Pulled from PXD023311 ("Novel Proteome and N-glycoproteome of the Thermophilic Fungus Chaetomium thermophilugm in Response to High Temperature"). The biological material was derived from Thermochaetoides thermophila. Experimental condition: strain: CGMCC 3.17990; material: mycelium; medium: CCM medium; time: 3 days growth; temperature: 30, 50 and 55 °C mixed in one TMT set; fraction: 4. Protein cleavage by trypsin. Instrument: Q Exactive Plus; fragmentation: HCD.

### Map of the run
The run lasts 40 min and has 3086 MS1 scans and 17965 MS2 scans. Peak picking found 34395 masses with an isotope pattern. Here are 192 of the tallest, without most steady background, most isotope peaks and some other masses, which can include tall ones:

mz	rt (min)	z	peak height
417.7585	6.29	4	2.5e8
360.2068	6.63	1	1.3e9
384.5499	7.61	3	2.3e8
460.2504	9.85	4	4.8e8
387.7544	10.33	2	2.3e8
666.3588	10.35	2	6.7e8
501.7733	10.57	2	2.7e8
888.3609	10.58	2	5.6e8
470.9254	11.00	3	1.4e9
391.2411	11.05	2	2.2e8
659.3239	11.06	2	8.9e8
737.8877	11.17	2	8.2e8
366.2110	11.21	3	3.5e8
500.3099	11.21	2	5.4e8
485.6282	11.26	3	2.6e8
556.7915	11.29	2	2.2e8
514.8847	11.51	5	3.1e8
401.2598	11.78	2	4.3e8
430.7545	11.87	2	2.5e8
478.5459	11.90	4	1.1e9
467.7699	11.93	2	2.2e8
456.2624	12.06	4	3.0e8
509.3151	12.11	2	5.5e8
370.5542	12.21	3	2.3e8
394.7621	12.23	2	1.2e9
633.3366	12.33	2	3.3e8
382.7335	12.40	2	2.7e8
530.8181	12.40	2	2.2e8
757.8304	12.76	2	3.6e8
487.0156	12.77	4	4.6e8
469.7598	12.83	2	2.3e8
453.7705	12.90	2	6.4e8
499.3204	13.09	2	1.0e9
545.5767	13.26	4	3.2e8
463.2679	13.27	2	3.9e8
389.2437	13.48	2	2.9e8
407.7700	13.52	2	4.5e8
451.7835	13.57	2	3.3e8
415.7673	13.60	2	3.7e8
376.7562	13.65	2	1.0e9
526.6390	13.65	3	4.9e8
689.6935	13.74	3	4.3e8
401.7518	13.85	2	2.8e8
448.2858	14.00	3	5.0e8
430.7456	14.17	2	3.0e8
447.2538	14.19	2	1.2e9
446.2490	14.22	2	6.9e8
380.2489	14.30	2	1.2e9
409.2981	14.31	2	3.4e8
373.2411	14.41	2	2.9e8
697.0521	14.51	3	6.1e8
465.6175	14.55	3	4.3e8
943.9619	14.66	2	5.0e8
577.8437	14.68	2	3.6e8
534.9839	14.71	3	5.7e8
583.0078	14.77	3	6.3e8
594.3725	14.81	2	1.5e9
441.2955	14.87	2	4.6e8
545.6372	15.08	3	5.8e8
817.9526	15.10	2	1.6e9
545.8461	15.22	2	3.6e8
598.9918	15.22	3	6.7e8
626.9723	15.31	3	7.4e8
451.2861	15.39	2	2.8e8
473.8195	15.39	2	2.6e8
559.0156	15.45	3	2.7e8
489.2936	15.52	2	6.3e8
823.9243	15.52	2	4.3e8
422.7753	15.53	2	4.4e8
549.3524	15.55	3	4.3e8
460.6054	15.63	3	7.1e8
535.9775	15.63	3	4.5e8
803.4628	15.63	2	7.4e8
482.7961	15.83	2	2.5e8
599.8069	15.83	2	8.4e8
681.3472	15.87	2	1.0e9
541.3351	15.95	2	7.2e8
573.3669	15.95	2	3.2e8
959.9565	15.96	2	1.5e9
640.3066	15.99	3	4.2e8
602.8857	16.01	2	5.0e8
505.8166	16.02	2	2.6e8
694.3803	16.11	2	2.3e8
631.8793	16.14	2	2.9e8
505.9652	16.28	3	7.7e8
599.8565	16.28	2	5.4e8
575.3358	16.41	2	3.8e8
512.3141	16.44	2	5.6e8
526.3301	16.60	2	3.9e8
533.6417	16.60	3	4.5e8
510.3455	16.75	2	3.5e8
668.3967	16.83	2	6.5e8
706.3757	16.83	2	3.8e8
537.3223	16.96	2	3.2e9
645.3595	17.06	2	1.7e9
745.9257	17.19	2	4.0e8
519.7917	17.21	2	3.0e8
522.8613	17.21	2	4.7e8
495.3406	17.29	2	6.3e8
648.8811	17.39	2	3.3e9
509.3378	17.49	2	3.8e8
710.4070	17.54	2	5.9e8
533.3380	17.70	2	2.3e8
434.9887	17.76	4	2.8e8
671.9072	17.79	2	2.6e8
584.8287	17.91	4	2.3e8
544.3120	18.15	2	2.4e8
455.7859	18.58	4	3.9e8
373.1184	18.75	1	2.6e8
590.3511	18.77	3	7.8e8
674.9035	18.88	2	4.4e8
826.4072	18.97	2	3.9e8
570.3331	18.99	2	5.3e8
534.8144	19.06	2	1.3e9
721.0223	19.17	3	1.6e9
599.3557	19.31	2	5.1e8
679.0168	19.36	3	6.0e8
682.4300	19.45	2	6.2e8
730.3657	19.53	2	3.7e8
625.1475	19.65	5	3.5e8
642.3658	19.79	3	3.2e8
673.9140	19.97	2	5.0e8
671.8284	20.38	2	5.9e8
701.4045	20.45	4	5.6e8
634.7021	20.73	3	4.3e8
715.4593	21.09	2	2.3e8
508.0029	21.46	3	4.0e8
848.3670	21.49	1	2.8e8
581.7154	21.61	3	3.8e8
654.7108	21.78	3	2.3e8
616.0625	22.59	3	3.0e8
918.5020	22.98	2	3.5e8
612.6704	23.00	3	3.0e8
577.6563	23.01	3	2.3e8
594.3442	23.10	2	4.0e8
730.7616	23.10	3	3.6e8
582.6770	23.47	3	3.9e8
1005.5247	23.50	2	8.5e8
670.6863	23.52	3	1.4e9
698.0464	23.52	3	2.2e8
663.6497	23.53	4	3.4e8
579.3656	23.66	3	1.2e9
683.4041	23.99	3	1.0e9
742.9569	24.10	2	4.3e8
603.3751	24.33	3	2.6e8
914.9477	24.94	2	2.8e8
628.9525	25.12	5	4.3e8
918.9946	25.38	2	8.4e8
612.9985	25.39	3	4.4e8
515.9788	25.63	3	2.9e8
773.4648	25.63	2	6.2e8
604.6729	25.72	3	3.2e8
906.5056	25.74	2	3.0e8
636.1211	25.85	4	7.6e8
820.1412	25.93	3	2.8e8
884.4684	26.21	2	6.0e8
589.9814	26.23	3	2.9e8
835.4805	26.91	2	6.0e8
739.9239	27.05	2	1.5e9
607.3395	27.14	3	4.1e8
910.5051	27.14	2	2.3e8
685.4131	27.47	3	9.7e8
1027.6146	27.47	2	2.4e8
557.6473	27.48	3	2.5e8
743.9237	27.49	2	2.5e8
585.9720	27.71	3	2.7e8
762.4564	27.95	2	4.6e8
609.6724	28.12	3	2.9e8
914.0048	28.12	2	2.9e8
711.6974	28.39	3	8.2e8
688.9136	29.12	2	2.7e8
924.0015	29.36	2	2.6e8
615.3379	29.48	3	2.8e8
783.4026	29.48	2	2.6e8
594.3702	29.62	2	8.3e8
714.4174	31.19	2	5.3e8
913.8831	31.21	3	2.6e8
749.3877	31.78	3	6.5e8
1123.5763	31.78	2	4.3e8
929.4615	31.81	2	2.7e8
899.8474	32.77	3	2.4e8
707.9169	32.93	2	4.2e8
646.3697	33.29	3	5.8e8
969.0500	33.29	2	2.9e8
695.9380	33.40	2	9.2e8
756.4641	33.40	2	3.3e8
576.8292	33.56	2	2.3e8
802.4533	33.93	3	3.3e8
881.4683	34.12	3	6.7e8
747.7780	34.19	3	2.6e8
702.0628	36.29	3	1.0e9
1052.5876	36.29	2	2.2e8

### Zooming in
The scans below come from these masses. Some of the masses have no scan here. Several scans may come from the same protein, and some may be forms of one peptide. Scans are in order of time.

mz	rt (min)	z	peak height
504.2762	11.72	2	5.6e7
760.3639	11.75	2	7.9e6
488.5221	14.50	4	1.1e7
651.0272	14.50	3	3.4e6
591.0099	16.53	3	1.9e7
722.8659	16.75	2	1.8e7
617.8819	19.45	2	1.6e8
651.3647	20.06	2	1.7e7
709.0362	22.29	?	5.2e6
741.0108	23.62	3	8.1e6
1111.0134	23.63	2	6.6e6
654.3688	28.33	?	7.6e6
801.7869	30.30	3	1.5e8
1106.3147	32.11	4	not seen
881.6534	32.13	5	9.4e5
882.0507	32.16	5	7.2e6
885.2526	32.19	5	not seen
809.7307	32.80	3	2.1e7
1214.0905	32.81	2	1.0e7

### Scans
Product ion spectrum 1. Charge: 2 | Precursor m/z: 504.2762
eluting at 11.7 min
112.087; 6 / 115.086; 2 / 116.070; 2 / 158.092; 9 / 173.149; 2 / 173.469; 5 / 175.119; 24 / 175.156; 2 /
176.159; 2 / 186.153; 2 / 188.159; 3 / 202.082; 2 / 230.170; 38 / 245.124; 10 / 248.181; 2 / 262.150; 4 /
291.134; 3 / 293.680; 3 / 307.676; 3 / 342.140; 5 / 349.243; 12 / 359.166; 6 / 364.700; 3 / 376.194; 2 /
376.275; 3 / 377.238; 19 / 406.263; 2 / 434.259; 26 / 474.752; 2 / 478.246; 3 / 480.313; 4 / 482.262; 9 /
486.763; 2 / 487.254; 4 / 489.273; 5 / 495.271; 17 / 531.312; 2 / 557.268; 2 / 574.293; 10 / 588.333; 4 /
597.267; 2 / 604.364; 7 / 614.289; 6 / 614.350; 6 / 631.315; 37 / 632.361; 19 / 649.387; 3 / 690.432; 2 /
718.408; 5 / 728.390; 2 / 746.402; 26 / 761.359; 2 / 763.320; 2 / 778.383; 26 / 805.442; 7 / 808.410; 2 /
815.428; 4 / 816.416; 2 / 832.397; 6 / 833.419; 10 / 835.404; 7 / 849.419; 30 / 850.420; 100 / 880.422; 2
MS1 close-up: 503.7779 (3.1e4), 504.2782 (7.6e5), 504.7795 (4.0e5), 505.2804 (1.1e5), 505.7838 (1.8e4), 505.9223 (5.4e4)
Likeliest peptide: [+229.1629]-FGPTNSR
Estimated probability: 0.99
Fragment annotation: immonium R-17 112.087, y1-17 158.092, y1 175.119, internal NS 202.082, whole tag 230.170, y2-17 245.124, y2 262.150, a1 349.243, y3-17 359.166, y3 376.194, b1 377.238, a2 406.263, b2 434.259, precursor-18^2 495.271, b3 531.312, y5-17 557.268, y5 574.293, a4 604.364, y6-17 614.289, b4-18 614.350, y6 631.315, b4 632.361, a5 718.408, b5-18 728.390, b5 746.402, b6-18 815.428

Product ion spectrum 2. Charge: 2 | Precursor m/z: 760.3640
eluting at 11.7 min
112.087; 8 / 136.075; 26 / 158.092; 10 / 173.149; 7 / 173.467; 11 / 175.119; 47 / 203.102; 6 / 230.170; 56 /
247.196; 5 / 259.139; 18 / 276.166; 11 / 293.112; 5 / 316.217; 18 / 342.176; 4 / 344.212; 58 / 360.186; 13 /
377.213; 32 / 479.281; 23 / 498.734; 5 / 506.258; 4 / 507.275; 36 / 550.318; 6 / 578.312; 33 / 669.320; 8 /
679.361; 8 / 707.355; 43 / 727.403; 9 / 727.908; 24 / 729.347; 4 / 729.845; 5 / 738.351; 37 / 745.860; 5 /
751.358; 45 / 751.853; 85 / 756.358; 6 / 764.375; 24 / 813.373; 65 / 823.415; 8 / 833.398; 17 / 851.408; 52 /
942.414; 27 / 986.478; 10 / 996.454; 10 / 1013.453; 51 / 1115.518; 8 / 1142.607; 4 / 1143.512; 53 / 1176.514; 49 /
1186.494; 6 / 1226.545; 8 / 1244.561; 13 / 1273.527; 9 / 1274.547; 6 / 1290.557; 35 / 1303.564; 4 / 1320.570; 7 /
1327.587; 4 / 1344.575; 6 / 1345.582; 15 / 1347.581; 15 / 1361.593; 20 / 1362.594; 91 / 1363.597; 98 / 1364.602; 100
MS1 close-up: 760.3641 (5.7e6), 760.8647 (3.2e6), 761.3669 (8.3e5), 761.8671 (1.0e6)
Likeliest peptide: [+229.1629]-NYAEGSYETTR
Estimated probability: 0.99
Fragment annotation: immonium R-17 112.087, immonium Y 136.075, y1-17 158.092, y1 175.119, internal TT 203.102, whole tag 230.170, y2-17 259.139, y2 276.166, internal YE 293.112, a1 316.217, b1 344.212, y3-17 360.186, y3 377.213, a2 479.281, y4 506.258, b2 507.275, a3 550.318, b3 578.312, y5 669.320, a4 679.361, b4 707.355, precursor-18^2 751.358, precursor-17^2 751.853, y6 756.358, b5 764.375, y7 813.373, a6 823.415, b6-18 833.398, b6 851.408, y8 942.414, b7-18 996.454, y9 1013.453, a8 1115.518, b8 1143.512, y10 1176.514, b9-18 1226.545, b9 1244.561, b10-18 1327.587

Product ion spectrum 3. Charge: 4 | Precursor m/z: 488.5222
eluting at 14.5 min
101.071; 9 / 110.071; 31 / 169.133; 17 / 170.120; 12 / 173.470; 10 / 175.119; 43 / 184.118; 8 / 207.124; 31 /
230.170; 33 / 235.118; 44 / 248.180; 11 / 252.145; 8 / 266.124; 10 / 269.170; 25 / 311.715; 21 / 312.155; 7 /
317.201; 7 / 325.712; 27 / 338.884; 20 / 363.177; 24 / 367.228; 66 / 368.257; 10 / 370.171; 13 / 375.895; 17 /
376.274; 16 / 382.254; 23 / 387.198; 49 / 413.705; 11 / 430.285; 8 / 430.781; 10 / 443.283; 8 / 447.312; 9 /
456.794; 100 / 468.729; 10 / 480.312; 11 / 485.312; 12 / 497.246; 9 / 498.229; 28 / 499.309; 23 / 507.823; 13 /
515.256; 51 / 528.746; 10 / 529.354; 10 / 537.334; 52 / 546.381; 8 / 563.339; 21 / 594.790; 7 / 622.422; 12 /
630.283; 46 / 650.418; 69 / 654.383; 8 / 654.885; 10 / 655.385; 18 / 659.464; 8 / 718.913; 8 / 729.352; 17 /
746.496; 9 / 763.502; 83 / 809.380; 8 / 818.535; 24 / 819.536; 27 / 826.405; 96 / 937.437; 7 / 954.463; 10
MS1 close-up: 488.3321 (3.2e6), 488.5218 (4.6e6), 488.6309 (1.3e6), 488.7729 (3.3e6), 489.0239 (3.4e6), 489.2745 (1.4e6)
Likeliest peptide: [+229.1629]-HLGLLPHQPVDQPDR
Estimated probability: 0.99
Fragment annotation: immonium Q 101.071, immonium H 110.071, y1 175.119, b1^2 184.118, internal PH-28 207.124, whole tag 230.170, internal PH 235.118, internal HQ 266.124, b3^2 269.170, internal PVD 312.155, b4^2 325.712, internal PHQ 363.177, b1 367.228, y3-17 370.171, b8^3 375.895, b5^2 382.254, y3 387.198, y7^2 413.705, b6^2 430.781, y8-18^2 468.729, b2 480.312, y4-18 497.246, y4-17 498.229, b7^2 499.309, y4 515.256, b3 537.334, b8^2 563.339, y10^2 594.790, a4 622.422, y5 630.283, b4 650.418, b11^2 718.913, y6 729.352, b5 763.502, y7-17 809.380, y7 826.405, y8-17 937.437, y8 954.463

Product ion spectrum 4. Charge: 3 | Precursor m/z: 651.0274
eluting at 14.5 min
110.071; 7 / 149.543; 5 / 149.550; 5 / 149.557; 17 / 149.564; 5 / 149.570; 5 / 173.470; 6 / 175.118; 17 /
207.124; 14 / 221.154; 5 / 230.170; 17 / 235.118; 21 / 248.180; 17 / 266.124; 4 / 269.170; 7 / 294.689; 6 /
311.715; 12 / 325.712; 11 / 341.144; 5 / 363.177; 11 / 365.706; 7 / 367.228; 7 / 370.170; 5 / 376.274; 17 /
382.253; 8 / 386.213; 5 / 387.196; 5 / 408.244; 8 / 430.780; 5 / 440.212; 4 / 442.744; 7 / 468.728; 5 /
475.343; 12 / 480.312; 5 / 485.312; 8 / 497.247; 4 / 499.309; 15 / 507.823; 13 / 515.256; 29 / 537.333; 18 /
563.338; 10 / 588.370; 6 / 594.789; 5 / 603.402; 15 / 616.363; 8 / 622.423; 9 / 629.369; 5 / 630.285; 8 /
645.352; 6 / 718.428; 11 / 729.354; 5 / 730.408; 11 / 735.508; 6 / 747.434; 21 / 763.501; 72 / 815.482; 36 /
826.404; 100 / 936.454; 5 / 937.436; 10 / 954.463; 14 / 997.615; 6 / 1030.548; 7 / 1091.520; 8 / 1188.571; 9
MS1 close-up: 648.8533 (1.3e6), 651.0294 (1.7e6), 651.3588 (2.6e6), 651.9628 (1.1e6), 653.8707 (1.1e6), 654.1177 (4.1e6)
Same neutral mass as scan 3, at another charge and at about the same time. Recurring here: that scan's y1, y3, y4, y5, y6, y7, y8 and y10^2.
Likeliest peptide: [+229.1629]-HLGLLPHQPVDQPDR
Estimated probability: 0.99
Fragment annotation: immonium H 110.071, y1 175.118, internal PH-28 207.124, whole tag 230.170, internal PH 235.118, internal HQ 266.124, b3^2 269.170, b4^2 325.712, internal DQP 341.144, internal PHQ 363.177, b1 367.228, y3-17 370.170, b5^2 382.253, y3 387.196, b6^2 430.780, internal QPVD 440.212, y8-18^2 468.728, b2 480.312, y4-18 497.247, b7^2 499.309, y4 515.256, b3 537.333, b8^2 563.338, y10^2 594.789, y5 630.285, precursor-17^3 645.352, y6 729.354, a5 735.508, b5 763.501, y7 826.404, y8-18 936.454, y8-17 937.436, y8 954.463, b7 997.615, y9 1091.520, y10 1188.571

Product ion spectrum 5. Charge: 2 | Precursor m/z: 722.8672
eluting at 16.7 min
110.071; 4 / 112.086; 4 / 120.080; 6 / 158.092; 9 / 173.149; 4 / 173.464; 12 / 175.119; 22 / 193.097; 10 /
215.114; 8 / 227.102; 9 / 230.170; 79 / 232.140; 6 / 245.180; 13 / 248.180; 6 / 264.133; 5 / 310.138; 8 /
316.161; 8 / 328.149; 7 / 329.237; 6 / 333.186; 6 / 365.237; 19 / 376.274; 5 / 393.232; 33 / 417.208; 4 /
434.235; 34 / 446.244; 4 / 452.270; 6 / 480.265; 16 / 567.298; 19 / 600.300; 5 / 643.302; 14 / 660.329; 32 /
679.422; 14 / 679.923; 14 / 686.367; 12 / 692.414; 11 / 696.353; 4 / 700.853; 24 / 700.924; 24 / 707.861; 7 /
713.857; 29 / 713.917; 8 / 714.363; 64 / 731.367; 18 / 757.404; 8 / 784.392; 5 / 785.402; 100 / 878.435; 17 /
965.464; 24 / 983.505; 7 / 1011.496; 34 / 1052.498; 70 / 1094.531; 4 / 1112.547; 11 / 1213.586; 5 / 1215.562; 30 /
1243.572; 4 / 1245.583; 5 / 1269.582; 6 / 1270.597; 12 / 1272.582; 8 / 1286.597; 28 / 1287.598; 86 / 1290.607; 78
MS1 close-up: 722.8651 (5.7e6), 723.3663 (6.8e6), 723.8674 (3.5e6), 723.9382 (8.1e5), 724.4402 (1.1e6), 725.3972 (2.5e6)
Likeliest peptide: [+229.1629]-YSSFAPETTGR
Estimated probability: 0.99
Fragment annotation: immonium R-17 112.086, immonium F 120.080, y1-17 158.092, y1 175.119, y2-17 215.114, internal PE 227.102, whole tag 230.170, y2 232.140, internal PET-18 310.138, y3-17 316.161, internal PET 328.149, y3 333.186, a1 365.237, b1 393.232, y4-17 417.208, y4 434.235, a2 452.270, b2 480.265, b3 567.298, y6-17 643.302, y6 660.329, a4 686.367, b4-18 696.353, precursor-18^2 713.857, b4 714.363, y7 731.367, a5 757.404, b5 785.402, y8 878.435, y9 965.464, a7 983.505, b7 1011.496, y10 1052.498, b8-18 1094.531, b8 1112.547, b9 1213.586

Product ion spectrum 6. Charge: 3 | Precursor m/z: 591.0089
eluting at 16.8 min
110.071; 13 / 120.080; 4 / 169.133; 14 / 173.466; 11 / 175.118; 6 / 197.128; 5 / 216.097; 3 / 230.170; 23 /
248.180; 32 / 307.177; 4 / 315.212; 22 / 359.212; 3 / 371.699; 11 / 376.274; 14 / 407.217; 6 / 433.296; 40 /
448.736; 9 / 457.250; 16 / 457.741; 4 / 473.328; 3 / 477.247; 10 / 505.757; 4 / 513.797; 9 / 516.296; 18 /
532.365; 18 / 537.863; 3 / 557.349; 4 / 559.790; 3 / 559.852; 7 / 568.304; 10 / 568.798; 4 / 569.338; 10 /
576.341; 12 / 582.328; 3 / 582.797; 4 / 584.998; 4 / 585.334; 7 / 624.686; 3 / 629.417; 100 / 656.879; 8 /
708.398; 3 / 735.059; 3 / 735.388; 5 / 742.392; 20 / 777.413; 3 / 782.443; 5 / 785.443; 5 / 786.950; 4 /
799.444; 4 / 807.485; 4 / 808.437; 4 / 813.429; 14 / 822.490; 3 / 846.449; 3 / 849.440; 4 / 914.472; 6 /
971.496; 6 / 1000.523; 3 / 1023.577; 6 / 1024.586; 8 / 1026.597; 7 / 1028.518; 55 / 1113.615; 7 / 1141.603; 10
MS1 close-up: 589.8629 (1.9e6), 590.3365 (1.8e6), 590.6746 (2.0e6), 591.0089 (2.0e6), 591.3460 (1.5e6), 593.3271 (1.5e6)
Likeliest peptide: [+229.1629]-ATGGPEATGGIPVGK[+229.1629] via the M+1 peak
Estimated probability: 0.99
Fragment annotation: internal PV-28 169.133, internal PV 197.128, internal TGG 216.097, whole tag 230.170, y4^2 315.212, y1 376.274, y2 433.296, b4 516.296, y3 532.365, precursor-17^3 584.998, precursor-17^3 13C 585.334, y4 629.417, b6 742.392, b7 813.429, b8 914.472, b9 971.496, a10 1000.523, b10 1028.518, b11 1141.603

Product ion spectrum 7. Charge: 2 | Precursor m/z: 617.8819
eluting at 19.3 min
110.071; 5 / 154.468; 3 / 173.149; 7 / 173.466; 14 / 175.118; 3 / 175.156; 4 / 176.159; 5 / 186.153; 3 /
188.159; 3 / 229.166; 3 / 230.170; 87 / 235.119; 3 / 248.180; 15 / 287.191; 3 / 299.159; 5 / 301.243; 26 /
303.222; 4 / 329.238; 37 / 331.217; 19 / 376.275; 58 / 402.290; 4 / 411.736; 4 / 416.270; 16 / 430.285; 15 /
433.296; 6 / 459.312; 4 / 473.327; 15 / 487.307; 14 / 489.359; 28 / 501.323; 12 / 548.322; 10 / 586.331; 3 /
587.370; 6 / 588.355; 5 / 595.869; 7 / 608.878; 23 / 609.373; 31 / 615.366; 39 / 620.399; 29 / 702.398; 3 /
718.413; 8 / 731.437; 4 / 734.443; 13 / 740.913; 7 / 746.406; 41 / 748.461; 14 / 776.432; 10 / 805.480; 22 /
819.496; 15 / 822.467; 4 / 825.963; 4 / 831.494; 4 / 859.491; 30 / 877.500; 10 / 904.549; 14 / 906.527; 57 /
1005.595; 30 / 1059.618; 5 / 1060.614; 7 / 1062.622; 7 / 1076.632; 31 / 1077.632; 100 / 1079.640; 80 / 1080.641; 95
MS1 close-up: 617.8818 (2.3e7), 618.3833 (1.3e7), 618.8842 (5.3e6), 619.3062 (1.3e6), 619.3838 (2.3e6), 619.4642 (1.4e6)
Likeliest peptide: [+229.1629]-VSAQMLK[+229.1629]
Estimated probability: 0.60
Runners-up: [+229.1629]-TVANMIK[+229.1629] 0.25
Different peptides fit this precursor.
Fragment annotation (best match): whole tag 230.170, a1 301.243, b1 329.238, y1 376.275, b2 416.270, a3 459.312, b3 487.307, y2 489.359, a4 587.370, precursor-18^2 608.878, precursor-17^2 609.373, b4 615.366, y3 620.399, a5 718.413, y4-17 731.437, b5 746.406, y4 748.461, y5 819.496, a6 831.494, b6 859.491, y6 906.527

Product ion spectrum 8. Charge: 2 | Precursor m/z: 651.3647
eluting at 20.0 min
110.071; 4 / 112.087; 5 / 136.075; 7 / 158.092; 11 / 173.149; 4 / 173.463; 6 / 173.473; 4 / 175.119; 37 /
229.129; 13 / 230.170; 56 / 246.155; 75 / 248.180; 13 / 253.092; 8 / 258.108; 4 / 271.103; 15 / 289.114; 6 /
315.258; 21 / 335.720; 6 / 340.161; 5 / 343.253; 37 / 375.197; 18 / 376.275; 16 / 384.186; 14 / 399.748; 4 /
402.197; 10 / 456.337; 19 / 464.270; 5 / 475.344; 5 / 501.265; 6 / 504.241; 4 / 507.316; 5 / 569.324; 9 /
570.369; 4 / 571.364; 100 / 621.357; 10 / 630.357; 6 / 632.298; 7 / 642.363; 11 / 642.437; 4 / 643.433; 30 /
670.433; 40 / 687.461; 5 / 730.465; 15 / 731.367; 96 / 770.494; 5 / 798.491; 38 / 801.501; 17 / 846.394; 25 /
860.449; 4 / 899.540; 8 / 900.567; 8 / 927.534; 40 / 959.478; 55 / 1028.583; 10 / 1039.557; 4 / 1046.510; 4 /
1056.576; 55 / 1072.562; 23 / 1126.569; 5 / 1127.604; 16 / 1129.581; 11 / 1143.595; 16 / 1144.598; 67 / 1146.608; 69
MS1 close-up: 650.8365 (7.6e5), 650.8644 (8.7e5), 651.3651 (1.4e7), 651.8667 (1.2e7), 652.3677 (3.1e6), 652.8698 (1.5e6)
Likeliest peptide: [+229.1629]-LLDVQEEAR
Estimated probability: 0.99
Fragment annotation: immonium R-17 112.087, y1-17 158.092, y1 175.119, y2-17 229.129, whole tag 230.170, y2 246.155, internal QE 258.108, a1 315.258, b1 343.253, y3 375.197, b2 456.337, y4 504.241, b3 571.364, y5 632.298, precursor-18^2 642.363, a4 642.437, b4 670.433, y6 731.367, a5 770.494, b5 798.491, y7 846.394, a6 899.540, b6 927.534, y8 959.478, a7 1028.583, b7-17 1039.557, b7 1056.576, b8 1127.604

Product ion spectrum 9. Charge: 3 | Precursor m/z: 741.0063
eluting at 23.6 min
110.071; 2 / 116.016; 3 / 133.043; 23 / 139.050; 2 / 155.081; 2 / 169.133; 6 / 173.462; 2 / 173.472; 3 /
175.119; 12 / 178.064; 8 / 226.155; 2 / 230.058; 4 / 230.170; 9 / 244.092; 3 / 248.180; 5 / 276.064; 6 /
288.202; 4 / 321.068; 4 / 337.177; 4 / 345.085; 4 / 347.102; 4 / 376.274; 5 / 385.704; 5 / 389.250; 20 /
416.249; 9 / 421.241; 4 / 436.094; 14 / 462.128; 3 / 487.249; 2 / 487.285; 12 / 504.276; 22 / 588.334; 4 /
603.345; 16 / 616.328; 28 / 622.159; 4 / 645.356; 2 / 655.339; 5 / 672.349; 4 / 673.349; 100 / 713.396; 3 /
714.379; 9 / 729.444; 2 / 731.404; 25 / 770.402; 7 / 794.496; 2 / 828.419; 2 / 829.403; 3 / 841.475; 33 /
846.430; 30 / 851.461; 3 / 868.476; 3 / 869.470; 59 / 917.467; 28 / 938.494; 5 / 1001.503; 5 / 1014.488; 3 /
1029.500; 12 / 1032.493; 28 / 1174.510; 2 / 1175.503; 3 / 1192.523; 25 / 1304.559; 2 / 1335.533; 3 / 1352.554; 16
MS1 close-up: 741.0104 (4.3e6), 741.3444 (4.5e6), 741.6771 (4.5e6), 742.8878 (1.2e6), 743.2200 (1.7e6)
Likeliest peptide: [+229.1629]-WAEGPVC[+57.0215]C[+57.0215]DADQVDTLR
Estimated probability: 0.90
Fragment annotation: immonium C(cam) 133.043, internal GP 155.081, y1 175.119, whole tag 230.170, internal DQ 244.092, internal C[+57.0215]D 276.064, y2 288.202, internal C[+57.0215]C[+57.0215] 321.068, internal C[+57.0215]DA 347.102, y3 389.250, b1 416.249, internal C[+57.0215]C[+57.0215]D 436.094, internal C[+57.0215]DAD 462.128, y4-17 487.249, b2 487.285, y4 504.276, a3 588.334, y5 603.345, b3 616.328, a4 645.356, b4-18 655.339, b4 673.349, y6-18 713.396, y6-17 714.379, y6 731.404, b5 770.402, y7-18 828.419, y7-17 829.403, a6 841.475, y7 846.430, b6-18 851.461, b6 869.470, y8 917.467, a7 1001.503, y9-18 1014.488, b7 1029.500, y9 1032.493, y10-18 1174.510, y10-17 1175.503, y10 1192.523, b9 1304.559, y11-17 1335.533, y11 1352.554

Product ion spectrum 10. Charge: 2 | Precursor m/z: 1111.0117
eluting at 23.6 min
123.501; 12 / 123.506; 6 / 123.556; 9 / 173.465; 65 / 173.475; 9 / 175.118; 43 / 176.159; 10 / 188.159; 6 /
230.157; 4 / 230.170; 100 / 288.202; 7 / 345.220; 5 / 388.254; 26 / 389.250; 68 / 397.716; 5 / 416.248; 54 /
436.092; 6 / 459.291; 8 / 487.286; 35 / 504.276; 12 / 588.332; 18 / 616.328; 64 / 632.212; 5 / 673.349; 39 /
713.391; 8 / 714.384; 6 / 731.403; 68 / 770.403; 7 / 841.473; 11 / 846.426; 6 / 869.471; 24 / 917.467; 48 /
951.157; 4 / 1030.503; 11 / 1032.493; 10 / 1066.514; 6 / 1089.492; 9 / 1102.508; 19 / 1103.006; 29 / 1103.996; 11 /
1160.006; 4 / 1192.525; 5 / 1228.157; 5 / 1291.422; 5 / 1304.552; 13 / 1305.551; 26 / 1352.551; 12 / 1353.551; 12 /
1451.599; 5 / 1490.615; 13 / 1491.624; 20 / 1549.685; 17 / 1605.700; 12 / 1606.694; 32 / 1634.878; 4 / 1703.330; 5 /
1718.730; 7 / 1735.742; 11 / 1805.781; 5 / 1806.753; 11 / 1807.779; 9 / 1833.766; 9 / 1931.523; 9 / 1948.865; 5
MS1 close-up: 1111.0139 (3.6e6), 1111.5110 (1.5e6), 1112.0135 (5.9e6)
Same neutral mass as scan 9, at another charge and at about the same time. Recurring here: scan 9's y3, y4, y6, y7, y8, y9, y10 and y11.
Likeliest peptide: [+229.1629]-WAEGPVC[+57.0215]C[+57.0215]DADQVDTLR
Estimated probability: 0.99
Fragment annotation: y1 175.118, whole tag 230.170, y2 288.202, a1 388.254, y3 389.250, b1 416.248, internal C[+57.0215]C[+57.0215]D 436.092, a2 459.291, b2 487.286, y4 504.276, a3 588.332, b3 616.328, internal PVC[+57.0215]C[+57.0215]D 632.212, b4 673.349, y6-18 713.391, y6 731.403, b5 770.403, a6 841.473, y7 846.426, b6 869.471, y8 917.467, y9 1032.493, precursor-17^2 1102.508, precursor-17^2 13C 1103.006, y10 1192.525, b9 1304.552, y11 1352.551, y11 13C 1353.551, b11 1490.615, b11 13C 1491.624, y14 1605.700, y16 1805.781

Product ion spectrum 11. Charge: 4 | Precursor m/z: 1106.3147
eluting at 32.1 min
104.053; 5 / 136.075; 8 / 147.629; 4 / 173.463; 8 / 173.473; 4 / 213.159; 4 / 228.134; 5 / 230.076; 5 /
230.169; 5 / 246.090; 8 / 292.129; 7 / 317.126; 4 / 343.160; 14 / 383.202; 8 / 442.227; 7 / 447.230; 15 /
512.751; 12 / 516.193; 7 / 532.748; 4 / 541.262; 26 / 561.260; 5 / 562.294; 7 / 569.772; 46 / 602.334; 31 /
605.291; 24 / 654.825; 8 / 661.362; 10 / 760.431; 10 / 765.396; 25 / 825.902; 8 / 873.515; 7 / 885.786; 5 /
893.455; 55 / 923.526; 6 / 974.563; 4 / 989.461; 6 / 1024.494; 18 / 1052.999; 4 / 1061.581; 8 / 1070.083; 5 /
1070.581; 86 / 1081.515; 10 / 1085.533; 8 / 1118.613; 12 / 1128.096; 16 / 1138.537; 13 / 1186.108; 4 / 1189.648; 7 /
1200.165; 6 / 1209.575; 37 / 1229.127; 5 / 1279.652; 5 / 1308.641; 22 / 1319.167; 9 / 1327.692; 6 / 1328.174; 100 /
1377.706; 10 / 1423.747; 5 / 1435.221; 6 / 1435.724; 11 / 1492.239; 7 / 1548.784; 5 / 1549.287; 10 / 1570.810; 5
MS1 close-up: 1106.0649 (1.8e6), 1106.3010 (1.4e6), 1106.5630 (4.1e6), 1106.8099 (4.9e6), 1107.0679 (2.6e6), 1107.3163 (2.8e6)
Likeliest peptide: [+229.1629]-ESGVYQMGGAVLNDVP[+15.9949]TSDDPK[+229.1629]DFSFAGSTLVVQATSR via the M+2 peak
Estimated probability: 0.90
Fragment annotation: immonium M 104.053, immonium Y 136.075, internal VL 213.159, internal LN 228.134, internal ND 230.076, whole tag 230.169, internal MGG 246.090, internal YQ 292.129, internal QMG 317.126, internal LND 343.160, internal VLND 442.227, y5 562.294, b4 602.334, y6 661.362, y7 760.431, b5 765.396, y8 873.515, b6 893.455, y9 974.563, b7 1024.494, y18^2 1070.581, b8 1081.515, y11 1118.613, y19^2 1128.096, b9 1138.537, y12 1189.648, b10 1209.575, y21^2 1229.127, y22^2 1279.652, b11 1308.641, y14 1423.747, y15 1570.810

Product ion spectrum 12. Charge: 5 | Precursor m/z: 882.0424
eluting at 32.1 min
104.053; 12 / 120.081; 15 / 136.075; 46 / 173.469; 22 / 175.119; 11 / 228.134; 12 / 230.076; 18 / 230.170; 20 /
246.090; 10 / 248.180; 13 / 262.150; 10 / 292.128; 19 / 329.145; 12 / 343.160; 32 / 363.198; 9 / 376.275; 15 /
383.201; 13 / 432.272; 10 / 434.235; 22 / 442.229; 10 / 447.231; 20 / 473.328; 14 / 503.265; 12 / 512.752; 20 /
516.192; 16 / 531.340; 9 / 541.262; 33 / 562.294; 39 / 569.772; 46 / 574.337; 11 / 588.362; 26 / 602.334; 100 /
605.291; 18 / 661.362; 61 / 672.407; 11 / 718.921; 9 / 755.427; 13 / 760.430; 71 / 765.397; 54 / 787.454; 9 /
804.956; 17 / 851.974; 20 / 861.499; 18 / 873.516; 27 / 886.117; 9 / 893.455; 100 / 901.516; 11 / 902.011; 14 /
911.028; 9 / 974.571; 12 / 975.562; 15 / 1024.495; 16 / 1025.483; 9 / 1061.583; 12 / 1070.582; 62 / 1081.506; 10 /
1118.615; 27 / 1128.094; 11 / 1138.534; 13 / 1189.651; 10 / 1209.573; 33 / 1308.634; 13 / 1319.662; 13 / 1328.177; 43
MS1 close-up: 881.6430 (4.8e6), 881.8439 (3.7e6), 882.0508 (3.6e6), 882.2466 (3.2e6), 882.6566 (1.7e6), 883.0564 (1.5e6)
Likeliest peptide: [+229.1629]-ESGVYQMGGAVLN[+0.9840]DVPTSDDPK[+229.1629]DFSFAGSTLVVQATSR via the M+1 peak
Estimated probability: 0.75
Runners-up: [+229.1629]-ESGVYQMGGAVLNDVPTSDDPK[+229.1629]DFSFAGSTLVVQATSR via the M+2 peak 0.15
The 1 Da shift has two readings: isotope or deamidation.
Fragment annotation (best match): immonium M 104.053, immonium F 120.081, immonium Y 136.075, y1 175.119, internal VQ 228.134, whole tag 230.170, internal MGG 246.090, y2 262.150, internal YQ 292.128, y3 363.198, y4 434.235, b3 503.265, internal PTSDD 516.192, y5 562.294, a4 574.337, b4 602.334, y6 661.362, y7 760.430, b5 765.397, y8 873.516, b6 893.455, b7 1024.495, y10 1061.583, y18^2 1070.582, y11 1118.615, y19^2 1128.094, b9 1138.534, y12 1189.651, b10 1209.573, b11 1308.634, y23-17^2 1319.662, y23^2 1328.177

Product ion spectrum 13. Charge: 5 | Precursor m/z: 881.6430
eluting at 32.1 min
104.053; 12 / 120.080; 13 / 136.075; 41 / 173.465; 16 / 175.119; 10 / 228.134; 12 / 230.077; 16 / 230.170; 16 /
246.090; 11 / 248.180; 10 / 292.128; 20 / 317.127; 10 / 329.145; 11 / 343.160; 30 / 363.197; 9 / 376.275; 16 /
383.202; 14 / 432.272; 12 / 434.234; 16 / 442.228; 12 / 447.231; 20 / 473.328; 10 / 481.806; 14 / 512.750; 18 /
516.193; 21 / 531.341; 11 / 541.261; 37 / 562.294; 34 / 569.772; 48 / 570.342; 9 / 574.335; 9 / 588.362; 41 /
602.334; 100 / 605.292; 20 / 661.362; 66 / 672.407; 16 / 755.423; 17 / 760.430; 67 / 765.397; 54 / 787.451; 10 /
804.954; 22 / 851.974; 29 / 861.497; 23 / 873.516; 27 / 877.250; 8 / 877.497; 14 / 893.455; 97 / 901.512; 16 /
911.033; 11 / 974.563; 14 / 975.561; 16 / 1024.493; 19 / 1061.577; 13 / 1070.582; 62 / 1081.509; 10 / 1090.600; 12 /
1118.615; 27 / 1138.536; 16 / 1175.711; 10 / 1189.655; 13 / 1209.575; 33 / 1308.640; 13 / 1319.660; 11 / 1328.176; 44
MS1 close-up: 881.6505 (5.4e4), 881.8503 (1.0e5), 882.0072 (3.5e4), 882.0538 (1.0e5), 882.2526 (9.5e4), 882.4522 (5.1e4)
Likeliest peptide: [+229.1629]-ESGVYQMGGAVLNDVPTSDDPK[+229.1629]DFSFAGSTLVVQATSR
Estimated probability: 0.99
Fragment annotation: immonium M 104.053, immonium F 120.080, immonium Y 136.075, y1 175.119, internal LN 228.134, internal ND 230.077, whole tag 230.170, internal MGG 246.090, internal YQ 292.128, internal QMG 317.127, internal NDV 329.145, internal LND 343.160, y3 363.197, y4 434.234, internal VLND 442.228, internal PTSDD 516.193, y5 562.294, internal DPK[+229.1629] 570.342, a4 574.335, b4 602.334, y6 661.362, y7 760.430, b5 765.397, y8 873.516, b6 893.455, y9 974.563, y9 13C 975.561, b7 1024.493, y18^2 1070.582, b8 1081.509, y11 1118.615, b9 1138.536, y12 1189.655, b10 1209.575, b11 1308.640, y23-17^2 1319.660, y23^2 1328.176

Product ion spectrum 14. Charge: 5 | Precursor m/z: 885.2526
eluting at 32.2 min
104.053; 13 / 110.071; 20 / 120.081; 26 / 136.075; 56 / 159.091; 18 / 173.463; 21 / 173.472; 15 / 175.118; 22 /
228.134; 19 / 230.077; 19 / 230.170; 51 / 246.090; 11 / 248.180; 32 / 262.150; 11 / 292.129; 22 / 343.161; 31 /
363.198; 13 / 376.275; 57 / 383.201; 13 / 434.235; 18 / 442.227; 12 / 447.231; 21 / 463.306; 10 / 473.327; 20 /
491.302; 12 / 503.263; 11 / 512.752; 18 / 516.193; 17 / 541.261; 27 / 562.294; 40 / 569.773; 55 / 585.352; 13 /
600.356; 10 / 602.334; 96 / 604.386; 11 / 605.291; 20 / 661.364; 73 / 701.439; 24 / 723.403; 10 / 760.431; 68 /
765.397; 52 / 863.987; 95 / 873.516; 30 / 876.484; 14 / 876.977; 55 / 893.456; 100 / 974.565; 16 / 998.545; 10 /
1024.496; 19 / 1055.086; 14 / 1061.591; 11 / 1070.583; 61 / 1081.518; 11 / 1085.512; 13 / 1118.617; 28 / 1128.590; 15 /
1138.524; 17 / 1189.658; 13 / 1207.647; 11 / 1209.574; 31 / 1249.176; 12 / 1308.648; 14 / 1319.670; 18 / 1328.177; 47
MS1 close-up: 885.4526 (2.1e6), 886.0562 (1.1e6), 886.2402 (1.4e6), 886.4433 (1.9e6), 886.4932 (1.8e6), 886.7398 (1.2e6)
Likeliest peptide: [+229.1629]-ESGVYQMGGAVLNDVP[+15.9949]TSDDPK[+229.1629]DFSFAGSTLVVQATSR via the M+2 peak
Estimated probability: 0.85
Fragment annotation: immonium M 104.053, immonium F 120.081, immonium Y 136.075, y1 175.118, internal LN 228.134, internal ND 230.077, whole tag 230.170, internal MGG 246.090, y2 262.150, internal YQ 292.129, internal LND 343.161, y3 363.198, y4 434.235, internal VLND 442.227, b3 503.263, y5 562.294, b4 602.334, y6 661.364, y7 760.431, b5 765.397, y8 873.516, b6 893.456, y9 974.565, b7 1024.496, y10 1061.591, y18^2 1070.583, b8 1081.518, y11 1118.617, y12 1189.658, b10 1209.574, b11 1308.648

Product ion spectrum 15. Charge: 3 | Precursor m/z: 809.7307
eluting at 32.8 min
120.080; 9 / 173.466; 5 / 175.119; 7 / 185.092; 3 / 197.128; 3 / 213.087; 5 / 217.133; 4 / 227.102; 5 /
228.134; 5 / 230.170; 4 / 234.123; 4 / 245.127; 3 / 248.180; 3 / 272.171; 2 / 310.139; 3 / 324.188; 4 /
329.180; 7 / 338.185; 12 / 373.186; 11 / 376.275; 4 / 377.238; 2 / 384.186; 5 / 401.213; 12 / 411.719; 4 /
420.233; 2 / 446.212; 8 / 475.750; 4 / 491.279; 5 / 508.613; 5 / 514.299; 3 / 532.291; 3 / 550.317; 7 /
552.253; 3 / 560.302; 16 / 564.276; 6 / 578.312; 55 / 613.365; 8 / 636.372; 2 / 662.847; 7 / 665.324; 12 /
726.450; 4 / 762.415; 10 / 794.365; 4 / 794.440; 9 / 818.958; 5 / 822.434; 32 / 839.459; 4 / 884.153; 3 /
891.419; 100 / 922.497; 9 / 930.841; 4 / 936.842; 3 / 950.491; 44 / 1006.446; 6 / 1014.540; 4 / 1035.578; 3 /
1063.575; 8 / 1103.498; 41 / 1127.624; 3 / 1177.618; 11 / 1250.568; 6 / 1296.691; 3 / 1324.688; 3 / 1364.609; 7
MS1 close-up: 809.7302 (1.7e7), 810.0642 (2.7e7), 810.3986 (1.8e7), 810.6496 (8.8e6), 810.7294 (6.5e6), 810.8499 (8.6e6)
Likeliest peptide: [+229.1629]-FGGSPFQINFPDPETYPER
Estimated probability: 0.99
Fragment annotation: immonium F 120.080, y1 175.119, internal SP 185.092, internal PD 213.087, internal PF-28 217.133, internal PE 227.102, internal IN 228.134, whole tag 230.170, internal PF 245.127, internal PDP 310.139, internal PFQ 373.186, b1 377.238, y3-17 384.186, y3 401.213, y7^2 446.212, b3 491.279, a4 550.317, y9^2 552.253, b4-18 560.302, y4 564.276, b4 578.312, y5 665.324, y6 794.365, a6 794.440, b6 822.434, y7 891.419, a7 922.497, b7 950.491, y8 1006.446, a8 1035.578, b8 1063.575, y9 1103.498, b9 1177.618, y10 1250.568, a10 1296.691, b10 1324.688, y11 1364.609

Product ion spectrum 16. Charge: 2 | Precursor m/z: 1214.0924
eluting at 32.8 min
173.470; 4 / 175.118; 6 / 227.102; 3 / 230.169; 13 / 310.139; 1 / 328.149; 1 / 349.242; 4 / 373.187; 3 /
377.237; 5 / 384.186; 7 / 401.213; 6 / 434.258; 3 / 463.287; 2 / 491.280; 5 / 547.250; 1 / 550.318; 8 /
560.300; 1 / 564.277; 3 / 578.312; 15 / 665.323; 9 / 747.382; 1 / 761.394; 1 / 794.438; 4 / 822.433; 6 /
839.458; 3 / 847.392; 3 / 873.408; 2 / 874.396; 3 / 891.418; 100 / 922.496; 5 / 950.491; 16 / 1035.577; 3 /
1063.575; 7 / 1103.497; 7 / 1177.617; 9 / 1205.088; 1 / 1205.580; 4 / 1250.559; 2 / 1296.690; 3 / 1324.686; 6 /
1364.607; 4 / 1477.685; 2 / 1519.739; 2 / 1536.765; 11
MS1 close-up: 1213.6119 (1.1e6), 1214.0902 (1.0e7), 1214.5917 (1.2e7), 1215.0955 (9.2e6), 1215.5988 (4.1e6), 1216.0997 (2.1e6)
Same neutral mass as scan 15, at another charge and at about the same time. Recurring here: scan 15's y1, y3, y4, y5, y7, y9, y10 and y11.
Likeliest peptide: [+229.1629]-FGGSPFQINFPDPETYPER
Estimated probability: 0.99
Fragment annotation: y1 175.118, internal PE 227.102, whole tag 230.169, internal PDP 310.139, internal PET 328.149, a1 349.242, internal PFQ 373.187, b1 377.237, y3-17 384.186, y3 401.213, b2 434.258, a3 463.287, b3 491.280, y4-17 547.250, a4 550.318, b4-18 560.300, y4 564.277, b4 578.312, y5 665.323, internal PFQINF 747.382, a6 794.438, b6 822.433, y7-18 873.408, y7-17 874.396, y7 891.418, a7 922.496, b7 950.491, a8 1035.577, b8 1063.575, y9 1103.497, b9 1177.617, precursor-18^2 1205.088, precursor-17^2 1205.580, y10 1250.559, a10 1296.690, b10 1324.686, y11 1364.607, y12 1477.685, b12-17 1519.739, b12 1536.765

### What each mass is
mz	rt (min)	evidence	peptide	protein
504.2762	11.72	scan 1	[+229.1629]-FGPTNSR	Hedgehog receptor-like protein (G0SAS3)
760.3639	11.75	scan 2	[+229.1629]-NYAEGSYETTR	Hedgehog receptor-like protein (G0SAS3)
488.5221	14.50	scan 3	[+229.1629]-HLGLLPHQPVDQPDR	Phospholipase (G0S8L2)
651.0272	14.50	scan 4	[+229.1629]-HLGLLPHQPVDQPDR	Phospholipase (G0S8L2)
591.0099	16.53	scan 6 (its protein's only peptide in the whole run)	[+229.1629]-ATGGPEATGGIPVGK[+229.1629] via the M+1 peak	Exonuclease domain-containing protein (G0S071) (rests on one peptide)
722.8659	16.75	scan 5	[+229.1629]-YSSFAPETTGR	Phospholipase (G0S8L2)
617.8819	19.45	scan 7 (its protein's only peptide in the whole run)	[+229.1629]-VSAQMLK[+229.1629] (uncertain)	NCT transcriptional regulatory complex subunit A (G0S4E9), if the peptide is right (rests on one peptide)
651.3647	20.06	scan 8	[+229.1629]-LLDVQEEAR	Hedgehog receptor-like protein (G0SAS3)
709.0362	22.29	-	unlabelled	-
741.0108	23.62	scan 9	[+229.1629]-WAEGPVC[+57.0215]C[+57.0215]DADQVDTLR	Hedgehog receptor-like protein (G0SAS3)
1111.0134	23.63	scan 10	[+229.1629]-WAEGPVC[+57.0215]C[+57.0215]DADQVDTLR	Hedgehog receptor-like protein (G0SAS3)
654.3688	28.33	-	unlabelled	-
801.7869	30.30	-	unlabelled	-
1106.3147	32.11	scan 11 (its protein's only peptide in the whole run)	[+229.1629]-ESGVYQMGGAVLNDVP[+15.9949]TSDDPK[+229.1629]DFSFAGSTLVVQATSR via the M+2 peak	C2H2-type domain-containing protein (G0SEG7) (rests on one peptide)
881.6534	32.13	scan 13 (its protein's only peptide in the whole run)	[+229.1629]-ESGVYQMGGAVLNDVPTSDDPK[+229.1629]DFSFAGSTLVVQATSR	C2H2-type domain-containing protein (G0SEG7) (rests on one peptide)
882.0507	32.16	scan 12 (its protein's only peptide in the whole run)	[+229.1629]-ESGVYQMGGAVLN[+0.9840]DVPTSDDPK[+229.1629]DFSFAGSTLVVQATSR via the M+1 peak (uncertain)	C2H2-type domain-containing protein (G0SEG7) (rests on one peptide)
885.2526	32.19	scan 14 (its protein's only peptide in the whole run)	[+229.1629]-ESGVYQMGGAVLNDVP[+15.9949]TSDDPK[+229.1629]DFSFAGSTLVVQATSR via the M+2 peak	C2H2-type domain-containing protein (G0SEG7) (rests on one peptide)
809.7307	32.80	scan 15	[+229.1629]-FGGSPFQINFPDPETYPER	Hedgehog receptor-like protein (G0SAS3)
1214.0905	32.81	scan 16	[+229.1629]-FGGSPFQINFPDPETYPER	Hedgehog receptor-like protein (G0SAS3)

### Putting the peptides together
- Scans 1, 2, 8, 9, 10, 15 and 16: 5 peptides of Hedgehog receptor-like protein (CTHT_0043300, G0SAS3, Chaetomium thermophilum). These scans cover residues 86-102, 177-183, 207-225, 547-557 and 569-577 of its 1313 residues.
- Scans 3, 4 and 5: 2 peptides of Phospholipase (CTHT_0038480, G0S8L2, Chaetomium thermophilum). These scans cover residues 72-82 and 699-713 of its 862 residues.